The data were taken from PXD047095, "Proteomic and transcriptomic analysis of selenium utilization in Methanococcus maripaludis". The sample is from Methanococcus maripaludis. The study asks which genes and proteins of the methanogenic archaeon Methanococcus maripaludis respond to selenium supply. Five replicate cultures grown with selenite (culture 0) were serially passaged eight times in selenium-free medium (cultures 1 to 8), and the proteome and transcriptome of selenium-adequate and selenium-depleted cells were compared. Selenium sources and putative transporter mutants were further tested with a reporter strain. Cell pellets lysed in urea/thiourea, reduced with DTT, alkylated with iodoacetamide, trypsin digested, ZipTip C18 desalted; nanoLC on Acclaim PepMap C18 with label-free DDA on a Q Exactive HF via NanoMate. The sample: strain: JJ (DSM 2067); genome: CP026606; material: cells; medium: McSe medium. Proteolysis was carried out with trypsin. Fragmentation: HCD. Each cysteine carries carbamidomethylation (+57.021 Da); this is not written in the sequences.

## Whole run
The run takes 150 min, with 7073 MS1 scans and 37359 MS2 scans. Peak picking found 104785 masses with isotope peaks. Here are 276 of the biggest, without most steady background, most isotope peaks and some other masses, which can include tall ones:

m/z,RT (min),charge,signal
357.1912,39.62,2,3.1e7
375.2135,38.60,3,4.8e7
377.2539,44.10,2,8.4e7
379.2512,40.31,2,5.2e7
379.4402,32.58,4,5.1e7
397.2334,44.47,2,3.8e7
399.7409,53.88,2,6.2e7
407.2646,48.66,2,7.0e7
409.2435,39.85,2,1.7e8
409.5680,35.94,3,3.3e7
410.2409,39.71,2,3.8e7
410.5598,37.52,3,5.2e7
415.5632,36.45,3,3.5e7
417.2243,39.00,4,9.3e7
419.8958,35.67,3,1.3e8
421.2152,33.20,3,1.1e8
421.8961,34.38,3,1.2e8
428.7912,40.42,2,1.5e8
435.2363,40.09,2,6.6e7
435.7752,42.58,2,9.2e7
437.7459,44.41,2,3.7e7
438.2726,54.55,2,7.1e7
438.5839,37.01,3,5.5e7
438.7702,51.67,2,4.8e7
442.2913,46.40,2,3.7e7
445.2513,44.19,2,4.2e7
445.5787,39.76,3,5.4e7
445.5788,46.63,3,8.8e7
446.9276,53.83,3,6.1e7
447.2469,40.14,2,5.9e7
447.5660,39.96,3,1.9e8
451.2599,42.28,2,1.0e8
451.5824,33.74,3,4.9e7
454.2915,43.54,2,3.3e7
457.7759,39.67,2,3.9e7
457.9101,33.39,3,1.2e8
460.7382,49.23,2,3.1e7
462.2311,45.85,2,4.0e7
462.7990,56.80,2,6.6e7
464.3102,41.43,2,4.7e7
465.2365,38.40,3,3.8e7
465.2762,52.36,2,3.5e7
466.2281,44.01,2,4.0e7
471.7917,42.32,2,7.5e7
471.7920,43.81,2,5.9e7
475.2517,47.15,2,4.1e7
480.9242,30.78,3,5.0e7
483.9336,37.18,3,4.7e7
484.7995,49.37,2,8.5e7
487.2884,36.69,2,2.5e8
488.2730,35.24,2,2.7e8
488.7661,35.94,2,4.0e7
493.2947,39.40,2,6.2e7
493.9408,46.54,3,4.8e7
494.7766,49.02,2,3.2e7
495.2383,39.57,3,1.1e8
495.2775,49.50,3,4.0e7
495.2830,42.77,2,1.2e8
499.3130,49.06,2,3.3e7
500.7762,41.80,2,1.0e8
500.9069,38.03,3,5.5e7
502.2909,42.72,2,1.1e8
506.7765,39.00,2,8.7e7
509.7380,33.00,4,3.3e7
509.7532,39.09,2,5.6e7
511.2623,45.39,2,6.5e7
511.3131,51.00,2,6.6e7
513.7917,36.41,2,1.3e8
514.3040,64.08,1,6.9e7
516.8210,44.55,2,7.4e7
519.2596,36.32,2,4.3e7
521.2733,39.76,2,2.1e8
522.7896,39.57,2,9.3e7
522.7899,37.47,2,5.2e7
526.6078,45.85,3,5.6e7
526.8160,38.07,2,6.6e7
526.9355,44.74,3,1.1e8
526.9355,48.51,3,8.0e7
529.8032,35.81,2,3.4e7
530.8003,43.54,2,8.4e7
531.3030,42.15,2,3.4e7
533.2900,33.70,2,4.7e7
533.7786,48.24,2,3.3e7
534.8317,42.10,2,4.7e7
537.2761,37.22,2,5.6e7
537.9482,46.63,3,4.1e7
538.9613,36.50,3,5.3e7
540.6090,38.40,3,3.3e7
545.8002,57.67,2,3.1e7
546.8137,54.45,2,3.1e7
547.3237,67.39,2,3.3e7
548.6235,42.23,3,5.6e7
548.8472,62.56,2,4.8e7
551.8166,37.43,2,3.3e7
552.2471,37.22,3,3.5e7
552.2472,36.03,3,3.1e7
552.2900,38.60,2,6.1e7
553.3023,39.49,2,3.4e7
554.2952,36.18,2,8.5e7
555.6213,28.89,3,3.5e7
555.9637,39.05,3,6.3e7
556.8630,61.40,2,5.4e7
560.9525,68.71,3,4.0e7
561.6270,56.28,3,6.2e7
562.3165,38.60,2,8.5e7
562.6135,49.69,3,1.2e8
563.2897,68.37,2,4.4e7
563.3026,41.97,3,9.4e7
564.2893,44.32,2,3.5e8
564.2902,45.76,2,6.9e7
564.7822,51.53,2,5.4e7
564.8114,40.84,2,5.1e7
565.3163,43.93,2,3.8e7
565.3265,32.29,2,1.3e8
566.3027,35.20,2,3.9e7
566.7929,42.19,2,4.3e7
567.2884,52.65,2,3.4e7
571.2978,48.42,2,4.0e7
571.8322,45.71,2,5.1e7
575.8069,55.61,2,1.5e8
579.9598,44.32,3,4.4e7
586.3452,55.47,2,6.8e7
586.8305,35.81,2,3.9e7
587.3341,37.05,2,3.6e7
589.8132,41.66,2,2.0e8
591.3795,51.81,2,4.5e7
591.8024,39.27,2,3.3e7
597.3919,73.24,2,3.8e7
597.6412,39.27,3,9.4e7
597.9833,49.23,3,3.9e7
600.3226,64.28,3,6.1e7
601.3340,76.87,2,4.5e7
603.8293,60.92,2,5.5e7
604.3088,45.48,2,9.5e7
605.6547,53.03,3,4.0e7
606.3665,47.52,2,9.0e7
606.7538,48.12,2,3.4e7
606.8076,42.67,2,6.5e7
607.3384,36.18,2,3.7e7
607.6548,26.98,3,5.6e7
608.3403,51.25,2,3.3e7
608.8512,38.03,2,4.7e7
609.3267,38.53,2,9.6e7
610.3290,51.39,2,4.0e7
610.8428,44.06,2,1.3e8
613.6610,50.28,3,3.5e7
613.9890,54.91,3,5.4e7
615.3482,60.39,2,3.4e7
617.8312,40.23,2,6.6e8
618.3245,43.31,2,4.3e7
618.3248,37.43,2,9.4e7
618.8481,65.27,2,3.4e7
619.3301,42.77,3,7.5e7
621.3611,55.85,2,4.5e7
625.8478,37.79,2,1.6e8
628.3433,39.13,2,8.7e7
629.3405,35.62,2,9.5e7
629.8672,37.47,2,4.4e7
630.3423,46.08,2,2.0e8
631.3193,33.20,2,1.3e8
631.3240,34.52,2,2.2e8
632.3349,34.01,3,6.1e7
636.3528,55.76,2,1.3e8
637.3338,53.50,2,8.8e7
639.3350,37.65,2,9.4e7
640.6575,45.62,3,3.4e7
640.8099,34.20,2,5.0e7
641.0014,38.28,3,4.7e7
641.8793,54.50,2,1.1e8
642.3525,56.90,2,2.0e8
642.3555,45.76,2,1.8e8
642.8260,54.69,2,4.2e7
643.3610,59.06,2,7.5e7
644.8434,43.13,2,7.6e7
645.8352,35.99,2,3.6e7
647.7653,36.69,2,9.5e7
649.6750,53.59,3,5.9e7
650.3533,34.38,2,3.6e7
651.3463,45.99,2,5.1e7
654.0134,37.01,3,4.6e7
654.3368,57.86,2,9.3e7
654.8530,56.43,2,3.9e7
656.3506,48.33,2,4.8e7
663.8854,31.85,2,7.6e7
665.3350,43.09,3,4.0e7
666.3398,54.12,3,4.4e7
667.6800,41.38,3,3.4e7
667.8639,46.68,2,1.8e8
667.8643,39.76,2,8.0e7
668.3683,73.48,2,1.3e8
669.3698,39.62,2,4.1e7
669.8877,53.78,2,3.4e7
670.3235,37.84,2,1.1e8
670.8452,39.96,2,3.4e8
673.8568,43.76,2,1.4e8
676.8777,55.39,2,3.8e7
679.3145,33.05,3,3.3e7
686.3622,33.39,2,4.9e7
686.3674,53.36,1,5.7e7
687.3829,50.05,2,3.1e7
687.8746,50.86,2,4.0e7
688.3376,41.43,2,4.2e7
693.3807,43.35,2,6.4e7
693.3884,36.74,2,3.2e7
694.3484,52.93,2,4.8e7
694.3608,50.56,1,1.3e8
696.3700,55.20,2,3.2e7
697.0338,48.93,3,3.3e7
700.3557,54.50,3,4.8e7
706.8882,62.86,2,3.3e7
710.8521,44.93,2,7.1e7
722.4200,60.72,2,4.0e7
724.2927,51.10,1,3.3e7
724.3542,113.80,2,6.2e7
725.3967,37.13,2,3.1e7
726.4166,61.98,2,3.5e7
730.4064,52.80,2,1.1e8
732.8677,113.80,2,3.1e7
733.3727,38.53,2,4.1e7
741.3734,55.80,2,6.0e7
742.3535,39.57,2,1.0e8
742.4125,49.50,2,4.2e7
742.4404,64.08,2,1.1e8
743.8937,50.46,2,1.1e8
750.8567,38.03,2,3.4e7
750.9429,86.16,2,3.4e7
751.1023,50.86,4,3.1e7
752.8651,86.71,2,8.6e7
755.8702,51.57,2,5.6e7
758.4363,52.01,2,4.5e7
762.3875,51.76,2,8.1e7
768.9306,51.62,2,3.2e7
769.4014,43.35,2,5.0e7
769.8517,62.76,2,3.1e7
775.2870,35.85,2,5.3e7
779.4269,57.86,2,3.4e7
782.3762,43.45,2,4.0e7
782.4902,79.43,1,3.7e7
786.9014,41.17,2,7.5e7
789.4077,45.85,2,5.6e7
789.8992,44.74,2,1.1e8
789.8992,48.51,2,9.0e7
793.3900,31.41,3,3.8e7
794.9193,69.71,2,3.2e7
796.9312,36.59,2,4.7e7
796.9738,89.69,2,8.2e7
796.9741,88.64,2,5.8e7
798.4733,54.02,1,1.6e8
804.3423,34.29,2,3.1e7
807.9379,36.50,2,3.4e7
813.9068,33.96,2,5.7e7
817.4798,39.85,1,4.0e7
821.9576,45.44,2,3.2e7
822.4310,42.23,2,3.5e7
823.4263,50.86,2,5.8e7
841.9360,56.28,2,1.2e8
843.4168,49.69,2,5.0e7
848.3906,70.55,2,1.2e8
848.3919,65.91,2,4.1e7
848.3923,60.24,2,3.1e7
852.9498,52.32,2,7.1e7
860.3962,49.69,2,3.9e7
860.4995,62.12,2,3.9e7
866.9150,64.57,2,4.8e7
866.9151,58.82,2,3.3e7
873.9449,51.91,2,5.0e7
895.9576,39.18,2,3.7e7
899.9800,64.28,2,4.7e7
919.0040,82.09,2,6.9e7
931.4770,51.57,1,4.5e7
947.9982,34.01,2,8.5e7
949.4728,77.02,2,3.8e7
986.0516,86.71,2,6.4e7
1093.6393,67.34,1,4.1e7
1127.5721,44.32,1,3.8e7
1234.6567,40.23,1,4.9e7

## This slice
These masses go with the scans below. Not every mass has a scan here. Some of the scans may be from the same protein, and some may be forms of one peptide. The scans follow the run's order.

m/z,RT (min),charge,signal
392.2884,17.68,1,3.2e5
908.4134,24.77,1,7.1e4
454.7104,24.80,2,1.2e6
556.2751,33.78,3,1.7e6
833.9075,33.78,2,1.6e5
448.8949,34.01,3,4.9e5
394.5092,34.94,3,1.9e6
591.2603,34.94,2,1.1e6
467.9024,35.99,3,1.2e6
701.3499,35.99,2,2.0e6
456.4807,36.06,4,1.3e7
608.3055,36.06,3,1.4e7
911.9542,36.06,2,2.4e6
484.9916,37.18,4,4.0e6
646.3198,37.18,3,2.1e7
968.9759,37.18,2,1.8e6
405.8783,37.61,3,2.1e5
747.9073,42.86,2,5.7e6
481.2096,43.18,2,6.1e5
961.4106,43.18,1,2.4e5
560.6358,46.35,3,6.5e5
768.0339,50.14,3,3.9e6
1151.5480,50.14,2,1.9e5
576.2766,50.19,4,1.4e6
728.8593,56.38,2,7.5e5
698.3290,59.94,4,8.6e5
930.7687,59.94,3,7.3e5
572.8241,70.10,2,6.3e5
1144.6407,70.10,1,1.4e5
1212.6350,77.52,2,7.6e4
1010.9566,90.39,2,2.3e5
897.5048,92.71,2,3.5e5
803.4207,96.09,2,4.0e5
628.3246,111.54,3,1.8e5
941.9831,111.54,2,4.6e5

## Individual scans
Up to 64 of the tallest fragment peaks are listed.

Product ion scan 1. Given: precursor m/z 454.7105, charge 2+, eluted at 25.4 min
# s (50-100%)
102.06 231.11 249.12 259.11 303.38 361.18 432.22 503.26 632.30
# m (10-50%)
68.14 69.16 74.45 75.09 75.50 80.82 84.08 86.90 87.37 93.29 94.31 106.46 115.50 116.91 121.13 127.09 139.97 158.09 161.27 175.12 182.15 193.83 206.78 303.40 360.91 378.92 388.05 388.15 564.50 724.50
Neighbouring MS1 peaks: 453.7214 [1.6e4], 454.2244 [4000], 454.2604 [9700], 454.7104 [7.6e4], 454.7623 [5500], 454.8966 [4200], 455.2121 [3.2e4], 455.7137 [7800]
Call: EFEAAGER
P(correct): 99%
Next best: -
From: Methyl-coenzyme M reductase subunit alpha (mcrA, A0A7J9PKB0)
Peak identities: 175.12 is y1; 361.18 is y3; 432.22 is y4; 503.26 is y5; 632.30 is y6; 158.09 is y1-NH3; 259.11 is b2-H2O; 388.15 is b3-H2O; 102.06 is a1; 249.12 is a2

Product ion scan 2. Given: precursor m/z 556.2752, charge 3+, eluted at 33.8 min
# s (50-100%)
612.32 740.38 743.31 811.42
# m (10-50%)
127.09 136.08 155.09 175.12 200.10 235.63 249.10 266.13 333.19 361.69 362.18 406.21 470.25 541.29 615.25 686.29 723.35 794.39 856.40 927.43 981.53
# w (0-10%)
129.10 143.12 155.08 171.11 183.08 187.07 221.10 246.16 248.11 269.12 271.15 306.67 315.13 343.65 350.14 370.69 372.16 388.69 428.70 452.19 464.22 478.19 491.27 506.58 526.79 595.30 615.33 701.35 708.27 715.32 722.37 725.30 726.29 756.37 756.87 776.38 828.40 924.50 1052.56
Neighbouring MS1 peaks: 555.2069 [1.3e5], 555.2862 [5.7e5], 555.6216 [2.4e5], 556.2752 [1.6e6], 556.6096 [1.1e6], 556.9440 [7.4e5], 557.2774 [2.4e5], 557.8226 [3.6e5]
Call: HQGEYAGIAQAAHSAR
P(correct): 99%
Next best: -
From: Methyl-coenzyme M reductase subunit alpha (mcrA, A0A7J9PKB0)
Peak identities: 175.12 is y1; 246.16 is y2; 333.19 is y3; 470.25 is y4; 235.63 is y4(2+); 541.29 is y5; 271.15 is y5(2+); 612.32 is y6; 306.67 is y6(2+); 740.38 is y7; 370.69 is y7(2+); 811.42 is y8; 406.21 is y8(2+); 924.50 is y9; 981.53 is y10; 491.27 is y10(2+); 1052.56 is y11; 526.79 is y11(2+); 701.35 is y14(2+); 266.13 is b2; 452.19 is b4; 615.25 is b5; 686.29 is b6; 343.65 is b6(2+); 743.31 is b7; 372.16 is b7(2+); 856.40 is b8; 428.70 is b8(2+); 927.43 is b9; 464.22 is b9(2+); 595.30 is y6-NH3; 722.37 is y7-H2O; 723.35 is y7-NH3; 361.69 is y7-H2O(2+); 362.18 is y7-NH3(2+); 794.39 is y8-NH3; 756.37 is y15-H2O(2+); 756.87 is y15-NH3(2+); 248.11 is b2-H2O; 249.10 is b2-NH3; 725.30 is b7-H2O; 726.29 is b7-NH3; 715.32 is a7; 828.40 is a8; 143.12 is internal-GI-CO; 171.11 is internal-GI; 187.07 is internal-GE; 200.10 is internal-AQ; 315.13 is internal-QGE; 350.14 is internal-GEY; 478.19 is internal-QGEY; 136.08 is imm(Y)

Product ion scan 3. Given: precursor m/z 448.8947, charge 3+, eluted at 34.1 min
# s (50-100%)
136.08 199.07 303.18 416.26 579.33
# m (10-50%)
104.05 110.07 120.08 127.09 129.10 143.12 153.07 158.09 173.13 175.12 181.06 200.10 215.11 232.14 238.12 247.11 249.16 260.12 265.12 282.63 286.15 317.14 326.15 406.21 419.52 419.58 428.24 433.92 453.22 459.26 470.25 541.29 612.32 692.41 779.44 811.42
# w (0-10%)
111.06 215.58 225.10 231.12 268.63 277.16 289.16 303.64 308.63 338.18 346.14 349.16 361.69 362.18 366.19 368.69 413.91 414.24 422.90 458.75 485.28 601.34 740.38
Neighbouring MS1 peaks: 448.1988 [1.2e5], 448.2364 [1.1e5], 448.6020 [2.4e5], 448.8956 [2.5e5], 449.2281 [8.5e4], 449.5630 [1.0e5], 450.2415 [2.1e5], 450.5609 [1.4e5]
Against scan 2, the neutral mass is about 322.14 Da lighter. Recurring here: scan 2's y1, y4, y5, y6, y7, y8 and y8(2+).
Call: EYAGIAQAAHSAR
P(correct): 99%
Next best: -
From: Methyl-coenzyme M reductase subunit alpha (mcrA, A0A7J9PKB0)
Peak identities: 175.12 is y1; 470.25 is y4; 541.29 is y5; 612.32 is y6; 740.38 is y7; 811.42 is y8; 406.21 is y8(2+); 158.09 is y1-NH3; 453.22 is y4-NH3; 361.69 is y7-H2O(2+); 362.18 is y7-NH3(2+); 346.14 is b3-H2O; 265.12 is a2; 110.07 is imm(H); 136.08 is imm(Y)

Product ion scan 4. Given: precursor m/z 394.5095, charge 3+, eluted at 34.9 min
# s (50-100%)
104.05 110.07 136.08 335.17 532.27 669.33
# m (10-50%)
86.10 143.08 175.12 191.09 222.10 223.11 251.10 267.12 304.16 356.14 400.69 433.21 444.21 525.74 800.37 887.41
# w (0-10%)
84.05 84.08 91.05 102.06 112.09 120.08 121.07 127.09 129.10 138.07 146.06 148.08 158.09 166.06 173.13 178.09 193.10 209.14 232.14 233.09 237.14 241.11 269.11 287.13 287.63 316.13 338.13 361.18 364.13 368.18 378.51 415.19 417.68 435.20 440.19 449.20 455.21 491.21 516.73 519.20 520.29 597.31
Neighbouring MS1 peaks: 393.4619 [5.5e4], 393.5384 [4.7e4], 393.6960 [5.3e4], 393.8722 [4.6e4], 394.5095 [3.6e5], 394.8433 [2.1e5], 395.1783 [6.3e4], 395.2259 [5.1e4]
Call: MYSMHVEER
P(correct): 99%
Next best: -
From: 5'-nucleotidase SurE (surE, Q6LYE0)
Peak identities: 175.12 is y1; 304.16 is y2; 433.21 is y3; 532.27 is y4; 669.33 is y5; 335.17 is y5(2+); 800.37 is y6; 400.69 is y6(2+); 887.41 is y7; 444.21 is y7(2+); 525.74 is y8(2+); 158.09 is y1-NH3; 287.13 is y2-NH3; 415.19 is y3-H2O; 435.20 is y7-H2O(2+); 516.73 is y8-H2O(2+); 364.13 is b3-H2O; 267.12 is a2; 209.14 is internal-HV-CO; 223.11 is internal-YS-CO; 233.09 is internal-YS-H2O; 237.14 is internal-HV; 241.11 is internal-MH-CO; 251.10 is internal-YS; 269.11 is internal-MH; 338.13 is internal-SMH-H2O; 356.14 is internal-SMH; 368.18 is internal-MHV; 455.21 is internal-SMHV; 519.20 is internal-YSMH; 84.05 is imm(E-H2O); 102.06 is imm(E); 104.05 is imm(M); 110.07 is imm(H); 112.09 is imm(R-NH3); 136.08 is imm(Y)

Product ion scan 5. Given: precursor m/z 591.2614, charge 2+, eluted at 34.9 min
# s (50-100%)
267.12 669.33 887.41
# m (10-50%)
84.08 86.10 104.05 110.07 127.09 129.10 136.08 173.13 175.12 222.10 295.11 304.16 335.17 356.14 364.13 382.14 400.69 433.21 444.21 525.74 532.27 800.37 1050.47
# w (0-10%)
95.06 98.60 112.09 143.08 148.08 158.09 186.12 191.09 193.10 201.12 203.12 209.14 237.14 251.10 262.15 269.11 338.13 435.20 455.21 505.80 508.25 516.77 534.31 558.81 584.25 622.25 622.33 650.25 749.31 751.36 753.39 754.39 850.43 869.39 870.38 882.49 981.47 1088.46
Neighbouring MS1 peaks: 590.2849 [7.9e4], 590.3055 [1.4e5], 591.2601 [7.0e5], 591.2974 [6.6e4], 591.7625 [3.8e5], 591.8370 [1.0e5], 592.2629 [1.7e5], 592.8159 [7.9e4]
Same neutral mass as scan 4, at another charge and at about the same time. Recurring here: that scan's y4, y5, y5(2+), y6, y6(2+), y7, y7(2+) and y8(2+).
Call: MYSMHVEER
P(correct): 99%
Next best: -
From: 5'-nucleotidase SurE (surE, Q6LYE0)
Peak identities: 175.12 is y1; 304.16 is y2; 433.21 is y3; 532.27 is y4; 669.33 is y5; 335.17 is y5(2+); 800.37 is y6; 400.69 is y6(2+); 887.41 is y7; 444.21 is y7(2+); 1050.47 is y8; 525.74 is y8(2+); 295.11 is b2; 382.14 is b3; 650.25 is b5; 749.31 is b6; 158.09 is y1-NH3; 869.39 is y7-H2O; 870.38 is y7-NH3; 435.20 is y7-H2O(2+); 364.13 is b3-H2O; 267.12 is a2; 622.25 is a5; 209.14 is internal-HV-CO; 237.14 is internal-HV; 251.10 is internal-YS; 269.11 is internal-MH; 338.13 is internal-SMH-H2O; 356.14 is internal-SMH; 455.21 is internal-SMHV; 104.05 is imm(M); 110.07 is imm(H); 112.09 is imm(R-NH3); 136.08 is imm(Y)

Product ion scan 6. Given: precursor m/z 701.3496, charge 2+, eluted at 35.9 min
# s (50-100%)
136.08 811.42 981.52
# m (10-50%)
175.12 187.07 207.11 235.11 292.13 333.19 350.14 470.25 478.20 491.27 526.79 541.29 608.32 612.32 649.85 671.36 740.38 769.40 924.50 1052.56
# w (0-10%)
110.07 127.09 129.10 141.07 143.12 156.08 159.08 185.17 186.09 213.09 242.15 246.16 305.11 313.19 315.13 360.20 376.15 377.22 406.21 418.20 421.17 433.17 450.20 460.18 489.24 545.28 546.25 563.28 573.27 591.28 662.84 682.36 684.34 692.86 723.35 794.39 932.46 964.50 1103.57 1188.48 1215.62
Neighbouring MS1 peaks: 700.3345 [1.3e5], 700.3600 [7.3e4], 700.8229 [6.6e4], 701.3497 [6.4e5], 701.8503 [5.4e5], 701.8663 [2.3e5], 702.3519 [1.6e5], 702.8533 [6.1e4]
Relative to scan 3, the neutral mass is about 57.02 Da heavier. Shared peaks include scan 3's y1, y4, y5, y6, y7, y8 and y8(2+).
Call: GEYAGIAQAAHSAR
P(correct): 99%
Next best: -
From: Methyl-coenzyme M reductase subunit alpha (mcrA, A0A7J9PKB0)
Peak identities: 175.12 is y1; 246.16 is y2; 333.19 is y3; 470.25 is y4; 541.29 is y5; 612.32 is y6; 740.38 is y7; 811.42 is y8; 406.21 is y8(2+); 924.50 is y9; 981.52 is y10; 491.27 is y10(2+); 1052.56 is y11; 526.79 is y11(2+); 1215.62 is y12; 608.32 is y12(2+); 187.07 is b2; 350.14 is b3; 421.17 is b4; 478.20 is b5; 591.28 is b6; 723.35 is y7-NH3; 794.39 is y8-NH3; 964.50 is y10-NH3; 460.18 is b5-H2O; 573.27 is b6-H2O; 159.08 is a2; 450.20 is a5; 563.28 is a6; 207.11 is internal-YA-CO; 235.11 is internal-YA; 242.15 is internal-AGI; 292.13 is internal-YAG; 313.19 is internal-IAQ; 110.07 is imm(H); 136.08 is imm(Y)

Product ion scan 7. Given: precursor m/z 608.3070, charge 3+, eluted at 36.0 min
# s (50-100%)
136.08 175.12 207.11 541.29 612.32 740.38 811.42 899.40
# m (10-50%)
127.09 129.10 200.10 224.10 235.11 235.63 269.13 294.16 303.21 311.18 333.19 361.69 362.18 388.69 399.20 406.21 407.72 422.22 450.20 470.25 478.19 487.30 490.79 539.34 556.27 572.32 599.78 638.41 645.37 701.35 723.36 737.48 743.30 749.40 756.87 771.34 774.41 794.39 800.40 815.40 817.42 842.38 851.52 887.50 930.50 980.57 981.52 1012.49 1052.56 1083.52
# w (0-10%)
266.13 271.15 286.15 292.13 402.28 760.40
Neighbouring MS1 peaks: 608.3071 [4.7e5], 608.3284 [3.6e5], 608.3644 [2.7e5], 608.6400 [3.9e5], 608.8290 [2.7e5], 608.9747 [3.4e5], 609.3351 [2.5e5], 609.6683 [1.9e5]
Compared with scan 2, this peptide measures about 156.10 Da heavier. Shared peaks include that scan's y5(2+), y6, y7, y8, y8(2+), y10, y11 and y14(2+). Moved by the same mass, divided by the ion's charge: scan 2's b2 to 422.22 (b4 here), b5 to 771.34 (b7 here), b6 to 842.38 (b8 here), b7 to 899.40 (b9 here), b7(2+) to 450.20 (b9(2+) here).
Call: VGHQGEYAGIAQAAHSAR
P(correct): 99%
Next best: -
From: Methyl-coenzyme M reductase subunit alpha (mcrA, A0A7J9PKB0)
Peak identities: 175.12 is y1; 333.19 is y3; 470.25 is y4; 235.63 is y4(2+); 541.29 is y5; 271.15 is y5(2+); 612.32 is y6; 740.38 is y7; 811.42 is y8; 406.21 is y8(2+); 981.52 is y10; 1052.56 is y11; 701.35 is y14(2+); 556.27 is y16(3+); 294.16 is b3; 422.22 is b4; 771.34 is b7; 842.38 is b8; 899.40 is b9; 450.20 is b9(2+); 1012.49 is b10; 1083.52 is b11; 723.36 is y7-NH3; 361.69 is y7-H2O(2+); 362.18 is y7-NH3(2+); 794.39 is y8-NH3; 756.87 is y15-NH3(2+); 129.10 is a2; 200.10 is internal-AQ; 207.11 is internal-YA-CO; 235.11 is internal-YA; 266.13 is internal-HQ; 292.13 is internal-YAG; 478.19 is internal-QGEY; 136.08 is imm(Y)

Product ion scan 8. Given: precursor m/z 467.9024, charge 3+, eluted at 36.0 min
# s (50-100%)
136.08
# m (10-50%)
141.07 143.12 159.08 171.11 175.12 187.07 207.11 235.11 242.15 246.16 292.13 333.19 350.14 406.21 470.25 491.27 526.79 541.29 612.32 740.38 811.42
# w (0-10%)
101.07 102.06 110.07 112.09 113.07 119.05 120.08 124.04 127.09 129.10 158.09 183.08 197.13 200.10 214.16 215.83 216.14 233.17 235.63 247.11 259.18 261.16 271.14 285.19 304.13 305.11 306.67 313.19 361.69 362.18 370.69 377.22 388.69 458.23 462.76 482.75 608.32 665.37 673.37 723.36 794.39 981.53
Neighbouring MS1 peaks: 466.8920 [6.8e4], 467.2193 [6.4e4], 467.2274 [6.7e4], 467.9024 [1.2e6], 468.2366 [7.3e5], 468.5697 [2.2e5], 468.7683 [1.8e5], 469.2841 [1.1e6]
Same neutral mass as scan 6, at another charge and at about the same time. Recurring here: scan 6's y6, y7, y8, y8(2+), y10, y10(2+), y11(2+) and y12(2+).
Call: GEYAGIAQAAHSAR
P(correct): 99%
Next best: -
From: Methyl-coenzyme M reductase subunit alpha (mcrA, A0A7J9PKB0)
Peak identities: 175.12 is y1; 246.16 is y2; 333.19 is y3; 470.25 is y4; 235.63 is y4(2+); 541.29 is y5; 612.32 is y6; 306.67 is y6(2+); 740.38 is y7; 370.69 is y7(2+); 811.42 is y8; 406.21 is y8(2+); 462.76 is y9(2+); 981.53 is y10; 491.27 is y10(2+); 526.79 is y11(2+); 608.32 is y12(2+); 187.07 is b2; 350.14 is b3; 158.09 is y1-NH3; 723.36 is y7-NH3; 361.69 is y7-H2O(2+); 362.18 is y7-NH3(2+); 794.39 is y8-NH3; 482.75 is y10-NH3(2+); 159.08 is a2; 143.12 is internal-GI-CO; 171.11 is internal-GI; 200.10 is internal-AQ; 207.11 is internal-YA-CO; 235.11 is internal-YA; 242.15 is internal-AGI; 271.14 is internal-AQA; 292.13 is internal-YAG; 313.19 is internal-IAQ; 101.07 is imm(Q); 102.06 is imm(E); 110.07 is imm(H); 112.09 is imm(R-NH3); 136.08 is imm(Y)

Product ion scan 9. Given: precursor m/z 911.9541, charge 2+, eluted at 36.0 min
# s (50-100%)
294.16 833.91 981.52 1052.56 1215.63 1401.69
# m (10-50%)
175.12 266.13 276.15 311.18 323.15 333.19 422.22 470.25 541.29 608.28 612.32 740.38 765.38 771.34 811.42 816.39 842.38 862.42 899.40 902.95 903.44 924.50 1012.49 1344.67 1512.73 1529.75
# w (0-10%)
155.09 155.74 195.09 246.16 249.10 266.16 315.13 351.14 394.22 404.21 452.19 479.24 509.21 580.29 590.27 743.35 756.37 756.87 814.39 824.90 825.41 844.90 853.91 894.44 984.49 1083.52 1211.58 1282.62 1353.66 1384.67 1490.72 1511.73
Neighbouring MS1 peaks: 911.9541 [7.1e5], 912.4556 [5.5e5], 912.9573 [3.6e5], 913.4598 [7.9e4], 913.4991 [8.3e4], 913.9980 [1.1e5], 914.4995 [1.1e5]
The same neutral mass as scan 7, in a different charge state and at about the same time. Shared peaks include scan 7's y3, y4, y5, y6, y7, y8, y10 and y11.
Call: VGHQGEYAGIAQAAHSAR
P(correct): 99%
Next best: -
From: Methyl-coenzyme M reductase subunit alpha (mcrA, A0A7J9PKB0)
Peak identities: 175.12 is y1; 246.16 is y2; 333.19 is y3; 470.25 is y4; 541.29 is y5; 612.32 is y6; 740.38 is y7; 811.42 is y8; 924.50 is y9; 981.52 is y10; 1052.56 is y11; 1215.63 is y12; 1344.67 is y13; 1401.69 is y14; 1529.75 is y15; 765.38 is y15(2+); 833.91 is y16(2+); 862.42 is y17(2+); 294.16 is b3; 422.22 is b4; 479.24 is b5; 608.28 is b6; 771.34 is b7; 842.38 is b8; 899.40 is b9; 1012.49 is b10; 1083.52 is b11; 1211.58 is b12; 1282.62 is b13; 1353.66 is b14; 1490.72 is b15; 824.90 is b17(2+); 1384.67 is y14-NH3; 1511.73 is y15-H2O; 1512.73 is y15-NH3; 756.37 is y15-H2O(2+); 756.87 is y15-NH3(2+); 853.91 is y17-NH3(2+); 276.15 is b3-H2O; 404.21 is b4-H2O; 590.27 is b6-H2O; 816.39 is b17-NH3(2+); 266.16 is a3; 394.22 is a4; 580.29 is a6; 743.35 is a7; 814.39 is a8; 984.49 is a10; 902.95 is prec-H2O(2+); 903.44 is prec-NH3(2+); 195.09 is internal-GH; 266.13 is internal-HQ; 315.13 is internal-QGE; 323.15 is internal-GHQ; 452.19 is internal-HQGE; 825.41 is b17(2+) 13C

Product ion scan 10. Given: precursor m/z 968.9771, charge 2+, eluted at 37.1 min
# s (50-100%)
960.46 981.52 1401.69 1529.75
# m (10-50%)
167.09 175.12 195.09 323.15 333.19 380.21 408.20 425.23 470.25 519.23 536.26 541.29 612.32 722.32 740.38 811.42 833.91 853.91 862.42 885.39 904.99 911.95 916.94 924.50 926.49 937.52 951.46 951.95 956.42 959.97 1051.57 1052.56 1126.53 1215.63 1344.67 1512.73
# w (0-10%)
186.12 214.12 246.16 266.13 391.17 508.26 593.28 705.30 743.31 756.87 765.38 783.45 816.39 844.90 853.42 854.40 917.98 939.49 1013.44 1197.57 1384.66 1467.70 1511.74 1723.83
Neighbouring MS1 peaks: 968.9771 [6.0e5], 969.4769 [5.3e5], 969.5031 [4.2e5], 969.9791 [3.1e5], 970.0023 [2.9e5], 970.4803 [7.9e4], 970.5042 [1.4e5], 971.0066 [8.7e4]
Relative to scan 7, the neutral mass is about 114.04 Da heavier. Shared peaks include scan 7's y3, y4, y5, y6, y7, y8, y10 and y11. Shifted by that mass: scan 7's b3 to 408.20 (b4 here), b4 to 536.26 (b5 here), b7 to 885.39 (b8 here), b8 to 956.42 (b9 here), b9 to 1013.44 (b10 here).
Call: NVGHQGEYAGIAQAAHSAR
P(correct): 99%
Next best: -
From: Methyl-coenzyme M reductase subunit alpha (mcrA, A0A7J9PKB0)
Peak identities: 175.12 is y1; 246.16 is y2; 333.19 is y3; 470.25 is y4; 541.29 is y5; 612.32 is y6; 740.38 is y7; 811.42 is y8; 924.50 is y9; 981.52 is y10; 1052.56 is y11; 1215.63 is y12; 1344.67 is y13; 1401.69 is y14; 1529.75 is y15; 765.38 is y15(2+); 833.91 is y16(2+); 1723.83 is y17; 862.42 is y17(2+); 911.95 is y18(2+); 214.12 is b2; 408.20 is b4; 536.26 is b5; 593.28 is b6; 722.32 is b7; 885.39 is b8; 956.42 is b9; 1013.44 is b10; 1126.53 is b11; 1197.57 is b12; 1467.70 is b15; 1384.66 is y14-NH3; 1511.74 is y15-H2O; 1512.73 is y15-NH3; 756.87 is y15-NH3(2+); 853.42 is y17-H2O(2+); 853.91 is y17-NH3(2+); 391.17 is b4-NH3; 519.23 is b5-NH3; 705.30 is b7-NH3; 186.12 is a2; 380.21 is a4; 508.26 is a5; 959.97 is prec-H2O(2+); 960.46 is prec-NH3(2+); 167.09 is internal-GH-CO; 195.09 is internal-GH; 266.13 is internal-HQ; 323.15 is internal-GHQ

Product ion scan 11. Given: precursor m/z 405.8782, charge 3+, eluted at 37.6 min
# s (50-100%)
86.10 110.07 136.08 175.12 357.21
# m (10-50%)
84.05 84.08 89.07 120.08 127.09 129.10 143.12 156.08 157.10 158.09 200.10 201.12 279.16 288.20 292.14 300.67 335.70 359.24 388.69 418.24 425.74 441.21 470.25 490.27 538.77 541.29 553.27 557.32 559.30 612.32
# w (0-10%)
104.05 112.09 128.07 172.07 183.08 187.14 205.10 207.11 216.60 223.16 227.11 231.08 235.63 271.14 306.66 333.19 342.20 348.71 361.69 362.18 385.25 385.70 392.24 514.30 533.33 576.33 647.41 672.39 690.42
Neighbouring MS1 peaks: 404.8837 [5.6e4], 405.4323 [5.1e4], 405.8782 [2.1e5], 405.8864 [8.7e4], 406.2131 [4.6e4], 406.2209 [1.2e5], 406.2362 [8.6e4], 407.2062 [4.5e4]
Relative to scan 3, this peptide measures about 129.05 Da lighter. Recurring here: scan 3's y1, y4, y5 and y6.
Call: YAGIAQAAHSAR
P(correct): 55%
Next best: -
From: Methyl-coenzyme M reductase subunit alpha (mcrA, A0A7J9PKB0), if the peptide is right
Peak identities: 175.12 is y1; 333.19 is y3; 470.25 is y4; 235.63 is y4(2+); 541.29 is y5; 612.32 is y6; 306.66 is y6(2+); 158.09 is y1-NH3; 227.11 is y4-NH3(2+); 361.69 is y7-H2O(2+); 362.18 is y7-NH3(2+); 207.11 is a2; 271.14 is internal-AQA; 84.05 is imm(Q-NH3); 86.10 is imm(L/I); 110.07 is imm(H); 112.09 is imm(R-NH3); 136.08 is imm(Y)

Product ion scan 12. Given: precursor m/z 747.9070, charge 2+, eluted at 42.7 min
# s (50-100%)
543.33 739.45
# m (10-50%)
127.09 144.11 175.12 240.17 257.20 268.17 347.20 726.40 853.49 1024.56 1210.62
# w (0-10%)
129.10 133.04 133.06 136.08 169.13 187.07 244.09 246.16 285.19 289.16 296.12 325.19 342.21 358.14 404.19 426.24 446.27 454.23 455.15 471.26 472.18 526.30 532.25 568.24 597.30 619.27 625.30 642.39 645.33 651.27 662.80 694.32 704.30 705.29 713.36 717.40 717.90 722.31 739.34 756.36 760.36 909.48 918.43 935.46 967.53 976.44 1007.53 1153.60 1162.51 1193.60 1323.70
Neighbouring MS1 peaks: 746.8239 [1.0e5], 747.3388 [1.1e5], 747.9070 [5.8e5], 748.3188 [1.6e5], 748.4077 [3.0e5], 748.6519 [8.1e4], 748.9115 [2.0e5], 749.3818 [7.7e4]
Call: [+43.0058]-KLGEGNNPVPVTAR
P(correct): 45%
Next best: K[+43.0058]LGEGNNPVPVTAR, probability 45%
From: DNA helicase (H0S71_01750, A0A8T3VVE6)
Peak identities (top candidate): 175.12 is y1; 246.16 is y2; 347.20 is y3; 446.27 is y4; 543.33 is y5; 642.39 is y6; 739.45 is y7; 853.49 is y8; 967.53 is y9; 1024.56 is y10; 1153.60 is y11; 1210.62 is y12; 1323.70 is y13; 285.19 is b2; 342.21 is b3; 471.26 is b4; 756.36 is b7; 526.30 is y5-NH3; 1007.53 is y10-NH3; 1193.60 is y12-NH3; 597.30 is y12-NH3(2+); 268.17 is b2-NH3; 325.19 is b3-NH3; 454.23 is b4-NH3; 625.30 is b6-NH3; 739.34 is b7-NH3; 935.46 is b9-NH3; 144.11 is a1; 257.20 is a2; 187.07 is internal-GE; 244.09 is internal-GEG; 358.14 is internal-GEGN

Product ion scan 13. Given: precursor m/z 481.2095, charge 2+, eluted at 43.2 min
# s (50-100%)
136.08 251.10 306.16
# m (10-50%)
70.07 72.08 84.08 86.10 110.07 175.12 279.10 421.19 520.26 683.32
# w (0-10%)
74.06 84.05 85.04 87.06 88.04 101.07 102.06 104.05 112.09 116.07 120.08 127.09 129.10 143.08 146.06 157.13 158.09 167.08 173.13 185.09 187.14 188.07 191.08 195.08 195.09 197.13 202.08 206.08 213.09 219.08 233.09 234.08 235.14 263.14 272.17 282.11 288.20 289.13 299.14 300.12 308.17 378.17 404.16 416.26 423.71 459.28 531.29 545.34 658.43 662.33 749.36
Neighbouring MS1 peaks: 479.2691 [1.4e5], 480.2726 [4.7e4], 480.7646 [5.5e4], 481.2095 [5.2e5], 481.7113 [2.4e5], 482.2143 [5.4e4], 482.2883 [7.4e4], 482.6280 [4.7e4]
Call: DYYVDMR
P(correct): 99%
Next best: -
From: DNA helicase (H0S71_01750, A0A8T3VVE6)
Peak identities: 175.12 is y1; 306.16 is y2; 421.19 is y3; 520.26 is y4; 683.32 is y5; 279.10 is b2; 158.09 is y1-NH3; 289.13 is y2-NH3; 404.16 is y3-NH3; 88.04 is a1; 251.10 is a2; 235.14 is internal-YV-CO; 263.14 is internal-YV; 378.17 is internal-YVD; 72.08 is imm(V); 104.05 is imm(M); 112.09 is imm(R-NH3); 136.08 is imm(Y)

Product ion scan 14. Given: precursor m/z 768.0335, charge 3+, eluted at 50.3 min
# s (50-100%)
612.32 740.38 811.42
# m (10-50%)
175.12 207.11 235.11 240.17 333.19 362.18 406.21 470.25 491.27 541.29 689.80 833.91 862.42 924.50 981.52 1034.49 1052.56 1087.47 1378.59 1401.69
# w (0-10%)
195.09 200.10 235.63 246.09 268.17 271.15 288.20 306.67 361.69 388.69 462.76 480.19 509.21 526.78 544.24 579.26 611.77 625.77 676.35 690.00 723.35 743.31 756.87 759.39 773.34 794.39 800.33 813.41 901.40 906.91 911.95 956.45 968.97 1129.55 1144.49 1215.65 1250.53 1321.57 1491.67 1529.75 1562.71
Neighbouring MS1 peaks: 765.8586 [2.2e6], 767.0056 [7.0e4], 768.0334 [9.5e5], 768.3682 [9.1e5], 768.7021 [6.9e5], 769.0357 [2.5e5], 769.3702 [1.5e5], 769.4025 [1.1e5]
Relative to scan 10, the neutral mass is about 365.14 Da heavier. Shared peaks include scan 10's y9, y10, y11, y14, y15, y16(2+), y17(2+) and y18(2+). Moved by the same mass: scan 10's b2 to 579.26 (b5 here), b4 to 773.34 (b7 here), b5 to 901.40 (b8 here), b7 to 1087.47 (b10 here), b8 to 1250.53 (b11 here).
Call: YAMNVGHQGEYAGIAQAAHSAR
P(correct): 99%
Next best: -
From: Methyl-coenzyme M reductase subunit alpha (mcrA, A0A7J9PKB0)
Peak identities: 175.12 is y1; 333.19 is y3; 470.25 is y4; 235.63 is y4(2+); 541.29 is y5; 271.15 is y5(2+); 612.32 is y6; 306.67 is y6(2+); 740.38 is y7; 811.42 is y8; 406.21 is y8(2+); 924.50 is y9; 462.76 is y9(2+); 981.52 is y10; 491.27 is y10(2+); 1052.56 is y11; 526.78 is y11(2+); 1401.69 is y14; 1529.75 is y15; 833.91 is y16(2+); 862.42 is y17(2+); 911.95 is y18(2+); 968.97 is y19(2+); 1034.49 is y20(2+); 690.00 is y20(3+); 235.11 is b2; 480.19 is b4; 579.26 is b5; 773.34 is b7; 901.40 is b8; 1087.47 is b10; 544.24 is b10(2+); 1250.53 is b11; 625.77 is b11(2+); 1321.57 is b12; 1378.59 is b13; 689.80 is b13(2+); 1491.67 is b14; 1562.71 is b15; 723.35 is y7-NH3; 361.69 is y7-H2O(2+); 362.18 is y7-NH3(2+); 794.39 is y8-NH3; 756.87 is y15-NH3(2+); 207.11 is a2; 195.09 is internal-GH; 200.10 is internal-AQ; 246.09 is internal-MN

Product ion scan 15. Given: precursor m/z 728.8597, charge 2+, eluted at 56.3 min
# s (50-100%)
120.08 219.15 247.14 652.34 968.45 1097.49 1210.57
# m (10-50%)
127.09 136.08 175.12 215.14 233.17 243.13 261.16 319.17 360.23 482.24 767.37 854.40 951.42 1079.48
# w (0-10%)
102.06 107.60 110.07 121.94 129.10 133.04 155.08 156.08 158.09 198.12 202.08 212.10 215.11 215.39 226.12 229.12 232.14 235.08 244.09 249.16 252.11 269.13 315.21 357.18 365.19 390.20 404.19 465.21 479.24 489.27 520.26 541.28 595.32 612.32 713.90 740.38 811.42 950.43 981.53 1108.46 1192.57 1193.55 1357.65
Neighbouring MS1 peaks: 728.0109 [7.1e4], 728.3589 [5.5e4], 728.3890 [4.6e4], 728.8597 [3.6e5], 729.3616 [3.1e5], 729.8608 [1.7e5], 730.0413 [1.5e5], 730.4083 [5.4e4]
Call: VFLENSDGIYSGR
P(correct): 99%
Next best: -
From: DNA helicase (H0S71_01750, A0A8T3VVE6)
Peak identities: 175.12 is y1; 232.14 is y2; 319.17 is y3; 482.24 is y4; 595.32 is y5; 652.34 is y6; 767.37 is y7; 854.40 is y8; 968.45 is y9; 1097.49 is y10; 1210.57 is y11; 1357.65 is y12; 247.14 is b2; 360.23 is b3; 489.27 is b4; 158.09 is y1-NH3; 215.11 is y2-NH3; 465.21 is y4-NH3; 950.43 is y9-H2O; 951.42 is y9-NH3; 1079.48 is y10-H2O; 1192.57 is y11-H2O; 1193.55 is y11-NH3; 219.15 is a2; 202.08 is internal-NS; 215.14 is internal-LE-CO; 233.17 is internal-FL-CO; 243.13 is internal-LE; 244.09 is internal-EN; 261.16 is internal-FL; 357.18 is internal-LEN; 390.20 is internal-FLE; 102.06 is imm(E); 120.08 is imm(F); 136.08 is imm(Y)

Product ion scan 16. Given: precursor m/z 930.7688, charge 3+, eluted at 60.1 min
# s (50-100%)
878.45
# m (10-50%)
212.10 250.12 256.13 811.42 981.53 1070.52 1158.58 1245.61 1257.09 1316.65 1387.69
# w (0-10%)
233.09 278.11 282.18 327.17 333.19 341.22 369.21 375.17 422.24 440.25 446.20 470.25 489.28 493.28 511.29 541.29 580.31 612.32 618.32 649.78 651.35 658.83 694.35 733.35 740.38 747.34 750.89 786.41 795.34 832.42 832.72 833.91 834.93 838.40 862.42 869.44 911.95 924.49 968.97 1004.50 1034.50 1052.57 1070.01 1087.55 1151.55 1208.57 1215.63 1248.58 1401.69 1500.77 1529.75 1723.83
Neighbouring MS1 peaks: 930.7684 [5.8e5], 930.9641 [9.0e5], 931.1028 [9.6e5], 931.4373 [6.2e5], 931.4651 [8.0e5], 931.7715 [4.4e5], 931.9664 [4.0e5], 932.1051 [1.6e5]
Compared with scan 14, this peptide measures about 488.21 Da heavier. Shared peaks include scan 14's y11, y14, y15, y16(2+), y17(2+), y18(2+), y19(2+) and y20(2+).
Call: NYPNYAMNVGHQGEYAGIAQAAHSAR
P(correct): 99%
Next best: -
From: Methyl-coenzyme M reductase subunit alpha (mcrA, A0A7J9PKB0)
Peak identities: 333.19 is y3; 470.25 is y4; 541.29 is y5; 612.32 is y6; 740.38 is y7; 811.42 is y8; 981.53 is y10; 1052.57 is y11; 1215.63 is y12; 1401.69 is y14; 1529.75 is y15; 833.91 is y16(2+); 1723.83 is y17; 862.42 is y17(2+); 911.95 is y18(2+); 968.97 is y19(2+); 1034.50 is y20(2+); 1070.01 is y21(2+); 1151.55 is y22(2+); 1208.57 is y23(2+); 1257.09 is y24(2+); 838.40 is y24(3+); 278.11 is b2; 375.17 is b3; 1248.58 is y24-NH3(2+); 250.12 is a2; 446.20 is internal-PNYA; 1070.52 is y21(2+) 13C

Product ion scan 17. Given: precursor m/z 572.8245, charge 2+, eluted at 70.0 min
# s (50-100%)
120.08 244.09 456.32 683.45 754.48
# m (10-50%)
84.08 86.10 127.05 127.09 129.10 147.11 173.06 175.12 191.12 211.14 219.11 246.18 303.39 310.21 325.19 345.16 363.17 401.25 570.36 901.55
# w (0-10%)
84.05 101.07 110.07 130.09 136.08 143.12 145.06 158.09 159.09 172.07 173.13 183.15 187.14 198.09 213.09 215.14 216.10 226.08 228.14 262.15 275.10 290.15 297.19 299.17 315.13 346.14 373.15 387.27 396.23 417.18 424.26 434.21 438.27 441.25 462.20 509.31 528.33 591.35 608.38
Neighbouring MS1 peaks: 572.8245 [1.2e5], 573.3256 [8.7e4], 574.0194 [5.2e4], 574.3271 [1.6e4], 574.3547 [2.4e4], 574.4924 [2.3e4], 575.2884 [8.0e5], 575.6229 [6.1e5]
Call: GDAFALNPLVK
P(correct): 99%
Next best: -
From: Methyl-coenzyme M reductase subunit alpha (mcrA, A0A7J9PKB0)
Peak identities: 147.11 is y1; 246.18 is y2; 456.32 is y4; 570.36 is y5; 683.45 is y6; 754.48 is y7; 901.55 is y8; 173.06 is b2; 244.09 is b3; 462.20 is b5; 129.10 is y1-H2O; 130.09 is y1-NH3; 226.08 is b3-H2O; 373.15 is b4-H2O; 145.06 is a2; 216.10 is a3; 434.21 is a5; 183.15 is internal-PL-CO; 191.12 is internal-AF-CO; 211.14 is internal-PL; 219.11 is internal-AF; 228.14 is internal-LN; 290.15 is internal-AFA; 299.17 is internal-ALN; 310.21 is internal-PLV; 325.19 is internal-LNP; 396.23 is internal-ALNP; 424.26 is internal-NPLV; 438.27 is internal-LNPL; 84.08 is imm(K-NH3); 86.10 is imm(L/I); 120.08 is imm(F)

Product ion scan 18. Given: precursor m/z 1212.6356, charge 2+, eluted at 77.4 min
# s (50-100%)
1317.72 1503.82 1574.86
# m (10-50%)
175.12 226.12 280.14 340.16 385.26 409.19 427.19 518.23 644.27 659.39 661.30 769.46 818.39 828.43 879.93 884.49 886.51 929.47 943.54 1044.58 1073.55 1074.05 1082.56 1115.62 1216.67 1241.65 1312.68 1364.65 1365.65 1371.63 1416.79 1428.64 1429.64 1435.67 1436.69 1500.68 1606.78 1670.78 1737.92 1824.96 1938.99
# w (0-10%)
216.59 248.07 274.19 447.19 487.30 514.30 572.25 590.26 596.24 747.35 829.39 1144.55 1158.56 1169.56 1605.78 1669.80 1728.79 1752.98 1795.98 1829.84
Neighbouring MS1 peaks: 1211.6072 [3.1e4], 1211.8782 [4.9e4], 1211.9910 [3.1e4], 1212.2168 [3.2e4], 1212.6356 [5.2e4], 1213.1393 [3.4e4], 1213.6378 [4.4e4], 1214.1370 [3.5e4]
Call: LFPQNSYASVTTATGGGLTANVVR
P(correct): 99%
Next best: -
From: DNA helicase (H0S71_01750, A0A8T3VVE6)
Peak identities: 175.12 is y1; 274.19 is y2; 487.30 is y4; 659.39 is y6; 886.51 is y9; 943.54 is y10; 1044.58 is y11; 1115.62 is y12; 1216.67 is y13; 1317.72 is y14; 1416.79 is y15; 1503.82 is y16; 1574.86 is y17; 1737.92 is y18; 1824.96 is y19; 1938.99 is y20; 1082.56 is y22(2+); 1073.55 is y22-H2O(2+); 1074.05 is y22-NH3(2+); 226.12 is internal-PQ; 340.16 is internal-PQN; 427.19 is internal-PQNS; 590.26 is internal-PQNSY; 661.30 is internal-PQNSYA

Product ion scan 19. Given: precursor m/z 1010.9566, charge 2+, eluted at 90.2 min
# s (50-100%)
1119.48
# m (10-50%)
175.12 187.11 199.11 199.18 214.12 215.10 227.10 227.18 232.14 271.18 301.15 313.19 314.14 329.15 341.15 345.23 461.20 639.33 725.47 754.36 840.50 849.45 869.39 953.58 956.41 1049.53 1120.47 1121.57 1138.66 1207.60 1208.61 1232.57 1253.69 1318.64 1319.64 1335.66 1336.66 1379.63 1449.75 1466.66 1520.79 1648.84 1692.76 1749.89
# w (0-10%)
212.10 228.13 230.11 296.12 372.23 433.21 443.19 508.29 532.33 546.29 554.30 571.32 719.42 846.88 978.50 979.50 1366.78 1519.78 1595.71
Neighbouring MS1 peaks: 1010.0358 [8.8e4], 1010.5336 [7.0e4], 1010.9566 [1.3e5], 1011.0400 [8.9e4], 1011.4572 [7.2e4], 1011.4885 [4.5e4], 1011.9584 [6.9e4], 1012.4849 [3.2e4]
Call: DVNPESFIYSDDMYIGR
P(correct): 99%
Next best: -
From: Uncharacterized protein (HNP87_000855, A0A7J9NHW8)
Peak identities: 175.12 is y1; 232.14 is y2; 345.23 is y3; 508.29 is y4; 639.33 is y5; 754.36 is y6; 869.39 is y7; 956.41 is y8; 1119.48 is y9; 1232.57 is y10; 1379.63 is y11; 1466.66 is y12; 1595.71 is y13; 1692.76 is y14; 846.88 is y14(2+); 215.10 is b2; 329.15 is b3; 187.11 is a2; 301.15 is a3; 199.11 is internal-PE-CO; 212.10 is internal-NP; 214.12 is internal-VN; 227.10 is internal-PE; 296.12 is internal-PES-H2O; 314.14 is internal-PES; 341.15 is internal-NPE; 461.20 is internal-PESF

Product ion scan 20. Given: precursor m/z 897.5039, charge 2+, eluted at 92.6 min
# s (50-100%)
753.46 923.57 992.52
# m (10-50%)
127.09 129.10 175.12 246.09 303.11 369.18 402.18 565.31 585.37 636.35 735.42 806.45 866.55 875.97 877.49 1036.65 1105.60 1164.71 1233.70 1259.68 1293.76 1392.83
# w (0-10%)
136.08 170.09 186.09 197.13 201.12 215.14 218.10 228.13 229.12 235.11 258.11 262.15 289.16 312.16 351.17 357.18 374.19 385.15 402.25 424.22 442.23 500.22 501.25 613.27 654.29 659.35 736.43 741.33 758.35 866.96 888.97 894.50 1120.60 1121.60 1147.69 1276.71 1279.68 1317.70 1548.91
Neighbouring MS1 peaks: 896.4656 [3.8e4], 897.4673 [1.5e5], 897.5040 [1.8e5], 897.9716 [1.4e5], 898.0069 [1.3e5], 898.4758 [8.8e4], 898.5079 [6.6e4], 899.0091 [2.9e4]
Call: NMGVVEQIGIPAPLLSR
P(correct): 99%
Next best: -
From: DNA helicase (H0S71_01750, A0A8T3VVE6)
Peak identities: 175.12 is y1; 262.15 is y2; 585.37 is y5; 753.46 is y7; 866.55 is y8; 923.57 is y9; 1036.65 is y10; 1164.71 is y11; 1293.76 is y12; 1392.83 is y13; 1548.91 is y15; 246.09 is b2; 303.11 is b3; 402.18 is b4; 501.25 is b5; 758.35 is b7; 1147.69 is y11-NH3; 385.15 is b4-NH3; 613.27 is b6-NH3; 741.33 is b7-NH3; 218.10 is a2; 374.19 is a4; 201.12 is internal-LS; 229.12 is internal-VE; 258.11 is internal-EQ; 357.18 is internal-VEQ

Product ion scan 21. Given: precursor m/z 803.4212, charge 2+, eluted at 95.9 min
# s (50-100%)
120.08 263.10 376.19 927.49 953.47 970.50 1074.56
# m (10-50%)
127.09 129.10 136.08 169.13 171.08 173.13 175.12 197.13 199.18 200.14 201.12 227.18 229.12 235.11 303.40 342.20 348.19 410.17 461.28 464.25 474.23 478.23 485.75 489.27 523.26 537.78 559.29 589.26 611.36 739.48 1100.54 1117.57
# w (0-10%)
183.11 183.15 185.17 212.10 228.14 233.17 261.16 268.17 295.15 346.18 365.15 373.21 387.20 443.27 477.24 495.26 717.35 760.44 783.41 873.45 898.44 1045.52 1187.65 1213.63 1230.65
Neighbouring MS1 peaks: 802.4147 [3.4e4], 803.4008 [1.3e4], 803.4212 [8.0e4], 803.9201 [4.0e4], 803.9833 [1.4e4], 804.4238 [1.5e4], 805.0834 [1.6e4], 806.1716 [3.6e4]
Call: FDLIFPLK[+43.0058]DSPDR
P(correct): 75%
Next best: -
From: DNA helicase (H0S71_01750, A0A8T3VVE6), if the peptide is right
Peak identities: 175.12 is y1; 387.20 is y3; 474.23 is y4; 589.26 is y5; 873.45 is y7; 970.50 is y8; 485.75 is y8(2+); 1117.57 is y9; 559.29 is y9(2+); 1230.65 is y10; 263.10 is b2; 376.19 is b3; 489.27 is b4; 953.47 is y8-NH3; 477.24 is y8-NH3(2+); 1100.54 is y9-NH3; 1213.63 is y10-NH3; 235.11 is a2; 348.19 is a3; 461.28 is a4; 199.18 is internal-LI-CO; 201.12 is internal-DL-CO; 227.18 is internal-LI; 229.12 is internal-DL; 233.17 is internal-IF-CO; 261.16 is internal-IF; 342.20 is internal-DLI; 120.08 is imm(F)

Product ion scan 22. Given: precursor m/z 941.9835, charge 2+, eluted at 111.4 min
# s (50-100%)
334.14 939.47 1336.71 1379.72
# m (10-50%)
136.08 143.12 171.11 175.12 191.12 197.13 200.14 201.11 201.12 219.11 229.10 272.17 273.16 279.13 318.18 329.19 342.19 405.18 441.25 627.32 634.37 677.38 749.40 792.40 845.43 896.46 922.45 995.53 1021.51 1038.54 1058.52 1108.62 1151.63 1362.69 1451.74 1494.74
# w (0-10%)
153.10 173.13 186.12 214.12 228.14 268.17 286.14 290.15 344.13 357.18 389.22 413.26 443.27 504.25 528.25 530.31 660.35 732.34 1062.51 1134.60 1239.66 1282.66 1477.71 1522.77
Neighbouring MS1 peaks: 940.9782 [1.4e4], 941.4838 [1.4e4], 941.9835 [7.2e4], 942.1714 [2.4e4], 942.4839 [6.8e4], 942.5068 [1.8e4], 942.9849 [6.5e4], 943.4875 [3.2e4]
Call: VAFADPMLVFDFSK[+43.0058]PR
P(correct): 90%
Next best: -
From: Methyl-coenzyme M reductase subunit alpha (mcrA, A0A7J9PKB0)
Peak identities: 175.12 is y1; 272.17 is y2; 443.27 is y3; 530.31 is y4; 677.38 is y5; 792.40 is y6; 939.47 is y7; 1038.54 is y8; 1151.63 is y9; 1282.66 is y10; 1379.72 is y11; 1494.74 is y12; 171.11 is b2; 318.18 is b3; 389.22 is b4; 504.25 is b5; 732.34 is b7; 845.43 is b8; 660.35 is y5-NH3; 922.45 is y7-NH3; 1021.51 is y8-NH3; 1134.60 is y9-NH3; 1362.69 is y11-NH3; 1477.71 is y12-NH3; 153.10 is b2-H2O; 143.12 is a2; 191.12 is internal-AF-CO; 201.11 is internal-PM-CO; 219.11 is internal-AF; 229.10 is internal-PM; 290.15 is internal-AFA; 334.14 is internal-FAD; 342.19 is internal-PML; 344.13 is internal-DPM; 405.18 is internal-AFAD; 441.25 is internal-PMLV

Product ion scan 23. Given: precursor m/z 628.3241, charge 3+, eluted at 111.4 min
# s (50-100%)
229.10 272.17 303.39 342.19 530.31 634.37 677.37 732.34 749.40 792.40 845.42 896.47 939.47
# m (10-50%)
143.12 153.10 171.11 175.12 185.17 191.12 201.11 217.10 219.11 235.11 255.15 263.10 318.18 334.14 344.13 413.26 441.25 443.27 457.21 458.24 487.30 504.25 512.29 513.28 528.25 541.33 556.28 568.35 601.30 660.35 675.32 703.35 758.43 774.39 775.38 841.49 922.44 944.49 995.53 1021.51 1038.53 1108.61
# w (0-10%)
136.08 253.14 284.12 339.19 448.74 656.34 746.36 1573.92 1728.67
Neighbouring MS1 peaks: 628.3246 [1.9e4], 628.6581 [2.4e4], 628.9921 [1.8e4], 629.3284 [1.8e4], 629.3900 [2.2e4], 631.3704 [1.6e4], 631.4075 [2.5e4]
The same neutral mass as scan 22, at another charge and at about the same time. The peaks in common include scan 22's y1, y2, y3, y4, y5, y6, y7 and y8.
Call: VAFADPMLVFDFSK[+43.0058]PR
P(correct): 90%
Next best: -
From: Methyl-coenzyme M reductase subunit alpha (mcrA, A0A7J9PKB0)
Peak identities: 175.12 is y1; 272.17 is y2; 443.27 is y3; 530.31 is y4; 677.37 is y5; 339.19 is y5(2+); 792.40 is y6; 939.47 is y7; 1038.53 is y8; 171.11 is b2; 318.18 is b3; 504.25 is b5; 601.30 is b6; 732.34 is b7; 845.42 is b8; 944.49 is b9; 255.15 is y2-NH3; 512.29 is y4-H2O; 513.28 is y4-NH3; 660.35 is y5-NH3; 774.39 is y6-H2O; 775.38 is y6-NH3; 922.44 is y7-NH3; 1021.51 is y8-NH3; 153.10 is b2-H2O; 143.12 is a2; 191.12 is internal-AF-CO; 201.11 is internal-PM-CO; 217.10 is internal-FS-H2O; 219.11 is internal-AF; 229.10 is internal-PM; 235.11 is internal-FS; 263.10 is internal-FD; 284.12 is internal-ADP; 334.14 is internal-FAD; 342.19 is internal-PML; 344.13 is internal-DPM; 441.25 is internal-PMLV; 457.21 is internal-DPML; 703.35 is internal-PMLVFD

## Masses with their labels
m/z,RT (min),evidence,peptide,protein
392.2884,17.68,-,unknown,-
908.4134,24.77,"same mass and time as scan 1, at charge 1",EFEAAGER,mcrA
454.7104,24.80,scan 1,EFEAAGER,mcrA
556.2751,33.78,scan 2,HQGEYAGIAQAAHSAR,mcrA
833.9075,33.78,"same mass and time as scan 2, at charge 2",HQGEYAGIAQAAHSAR,mcrA
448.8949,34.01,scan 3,EYAGIAQAAHSAR,mcrA
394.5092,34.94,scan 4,MYSMHVEER,surE
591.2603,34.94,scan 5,MYSMHVEER,surE
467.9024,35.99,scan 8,GEYAGIAQAAHSAR,mcrA
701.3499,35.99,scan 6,GEYAGIAQAAHSAR,mcrA
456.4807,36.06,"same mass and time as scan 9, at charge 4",VGHQGEYAGIAQAAHSAR,mcrA
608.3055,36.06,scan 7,VGHQGEYAGIAQAAHSAR,mcrA
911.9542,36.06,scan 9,VGHQGEYAGIAQAAHSAR,mcrA
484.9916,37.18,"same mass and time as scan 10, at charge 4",NVGHQGEYAGIAQAAHSAR,mcrA
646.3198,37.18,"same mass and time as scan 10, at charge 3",NVGHQGEYAGIAQAAHSAR,mcrA
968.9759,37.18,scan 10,NVGHQGEYAGIAQAAHSAR,mcrA
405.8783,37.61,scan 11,YAGIAQAAHSAR (uncertain),"mcrA, if the peptide is right"
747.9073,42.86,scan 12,[+43.0058]-KLGEGNNPVPVTAR (site uncertain),DNA helicase (A0A8T3VVE6)
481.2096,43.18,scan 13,DYYVDMR,DNA helicase (A0A8T3VVE6)
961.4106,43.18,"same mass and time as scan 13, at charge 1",DYYVDMR,DNA helicase (A0A8T3VVE6)
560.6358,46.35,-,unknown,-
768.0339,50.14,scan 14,YAMNVGHQGEYAGIAQAAHSAR,mcrA
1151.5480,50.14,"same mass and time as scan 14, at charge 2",YAMNVGHQGEYAGIAQAAHSAR,mcrA
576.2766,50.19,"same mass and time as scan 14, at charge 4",YAMNVGHQGEYAGIAQAAHSAR,mcrA
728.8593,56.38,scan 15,VFLENSDGIYSGR,DNA helicase (A0A8T3VVE6)
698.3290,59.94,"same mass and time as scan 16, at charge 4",NYPNYAMNVGHQGEYAGIAQAAHSAR,mcrA
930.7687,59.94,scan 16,NYPNYAMNVGHQGEYAGIAQAAHSAR,mcrA
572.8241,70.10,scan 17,GDAFALNPLVK,mcrA
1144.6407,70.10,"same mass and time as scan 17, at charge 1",GDAFALNPLVK,mcrA
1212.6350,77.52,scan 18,LFPQNSYASVTTATGGGLTANVVR,DNA helicase (A0A8T3VVE6)
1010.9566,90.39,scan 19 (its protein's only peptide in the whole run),DVNPESFIYSDDMYIGR,Uncharacterized protein (A0A7J9NHW8) (rests on one peptide)
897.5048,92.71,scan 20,NMGVVEQIGIPAPLLSR,DNA helicase (A0A8T3VVE6)
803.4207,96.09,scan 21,FDLIFPLK[+43.0058]DSPDR (uncertain),"DNA helicase (A0A8T3VVE6), if the peptide is right"
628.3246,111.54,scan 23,VAFADPMLVFDFSK[+43.0058]PR,mcrA
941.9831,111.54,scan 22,VAFADPMLVFDFSK[+43.0058]PR,mcrA

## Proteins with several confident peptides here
- Scans 1, 2, 3, 6, 7, 8, 9, 10, 14, 16, 17, 22 and 23: 10 peptides of Methyl-coenzyme M reductase subunit alpha (mcrA, A0A7J9PKB0). These scans cover residues 477-529 and 539-546 of its 553 residues. Scan 11 may belong here too.
- Scans 12, 13, 15, 18 and 20: 5 peptides of DNA helicase (H0S71_01750, A0A8T3VVE6). These scans cover residues 207-219, 348-371, 450-466 and 564-584 of its 712 residues. Scan 21 may belong here too.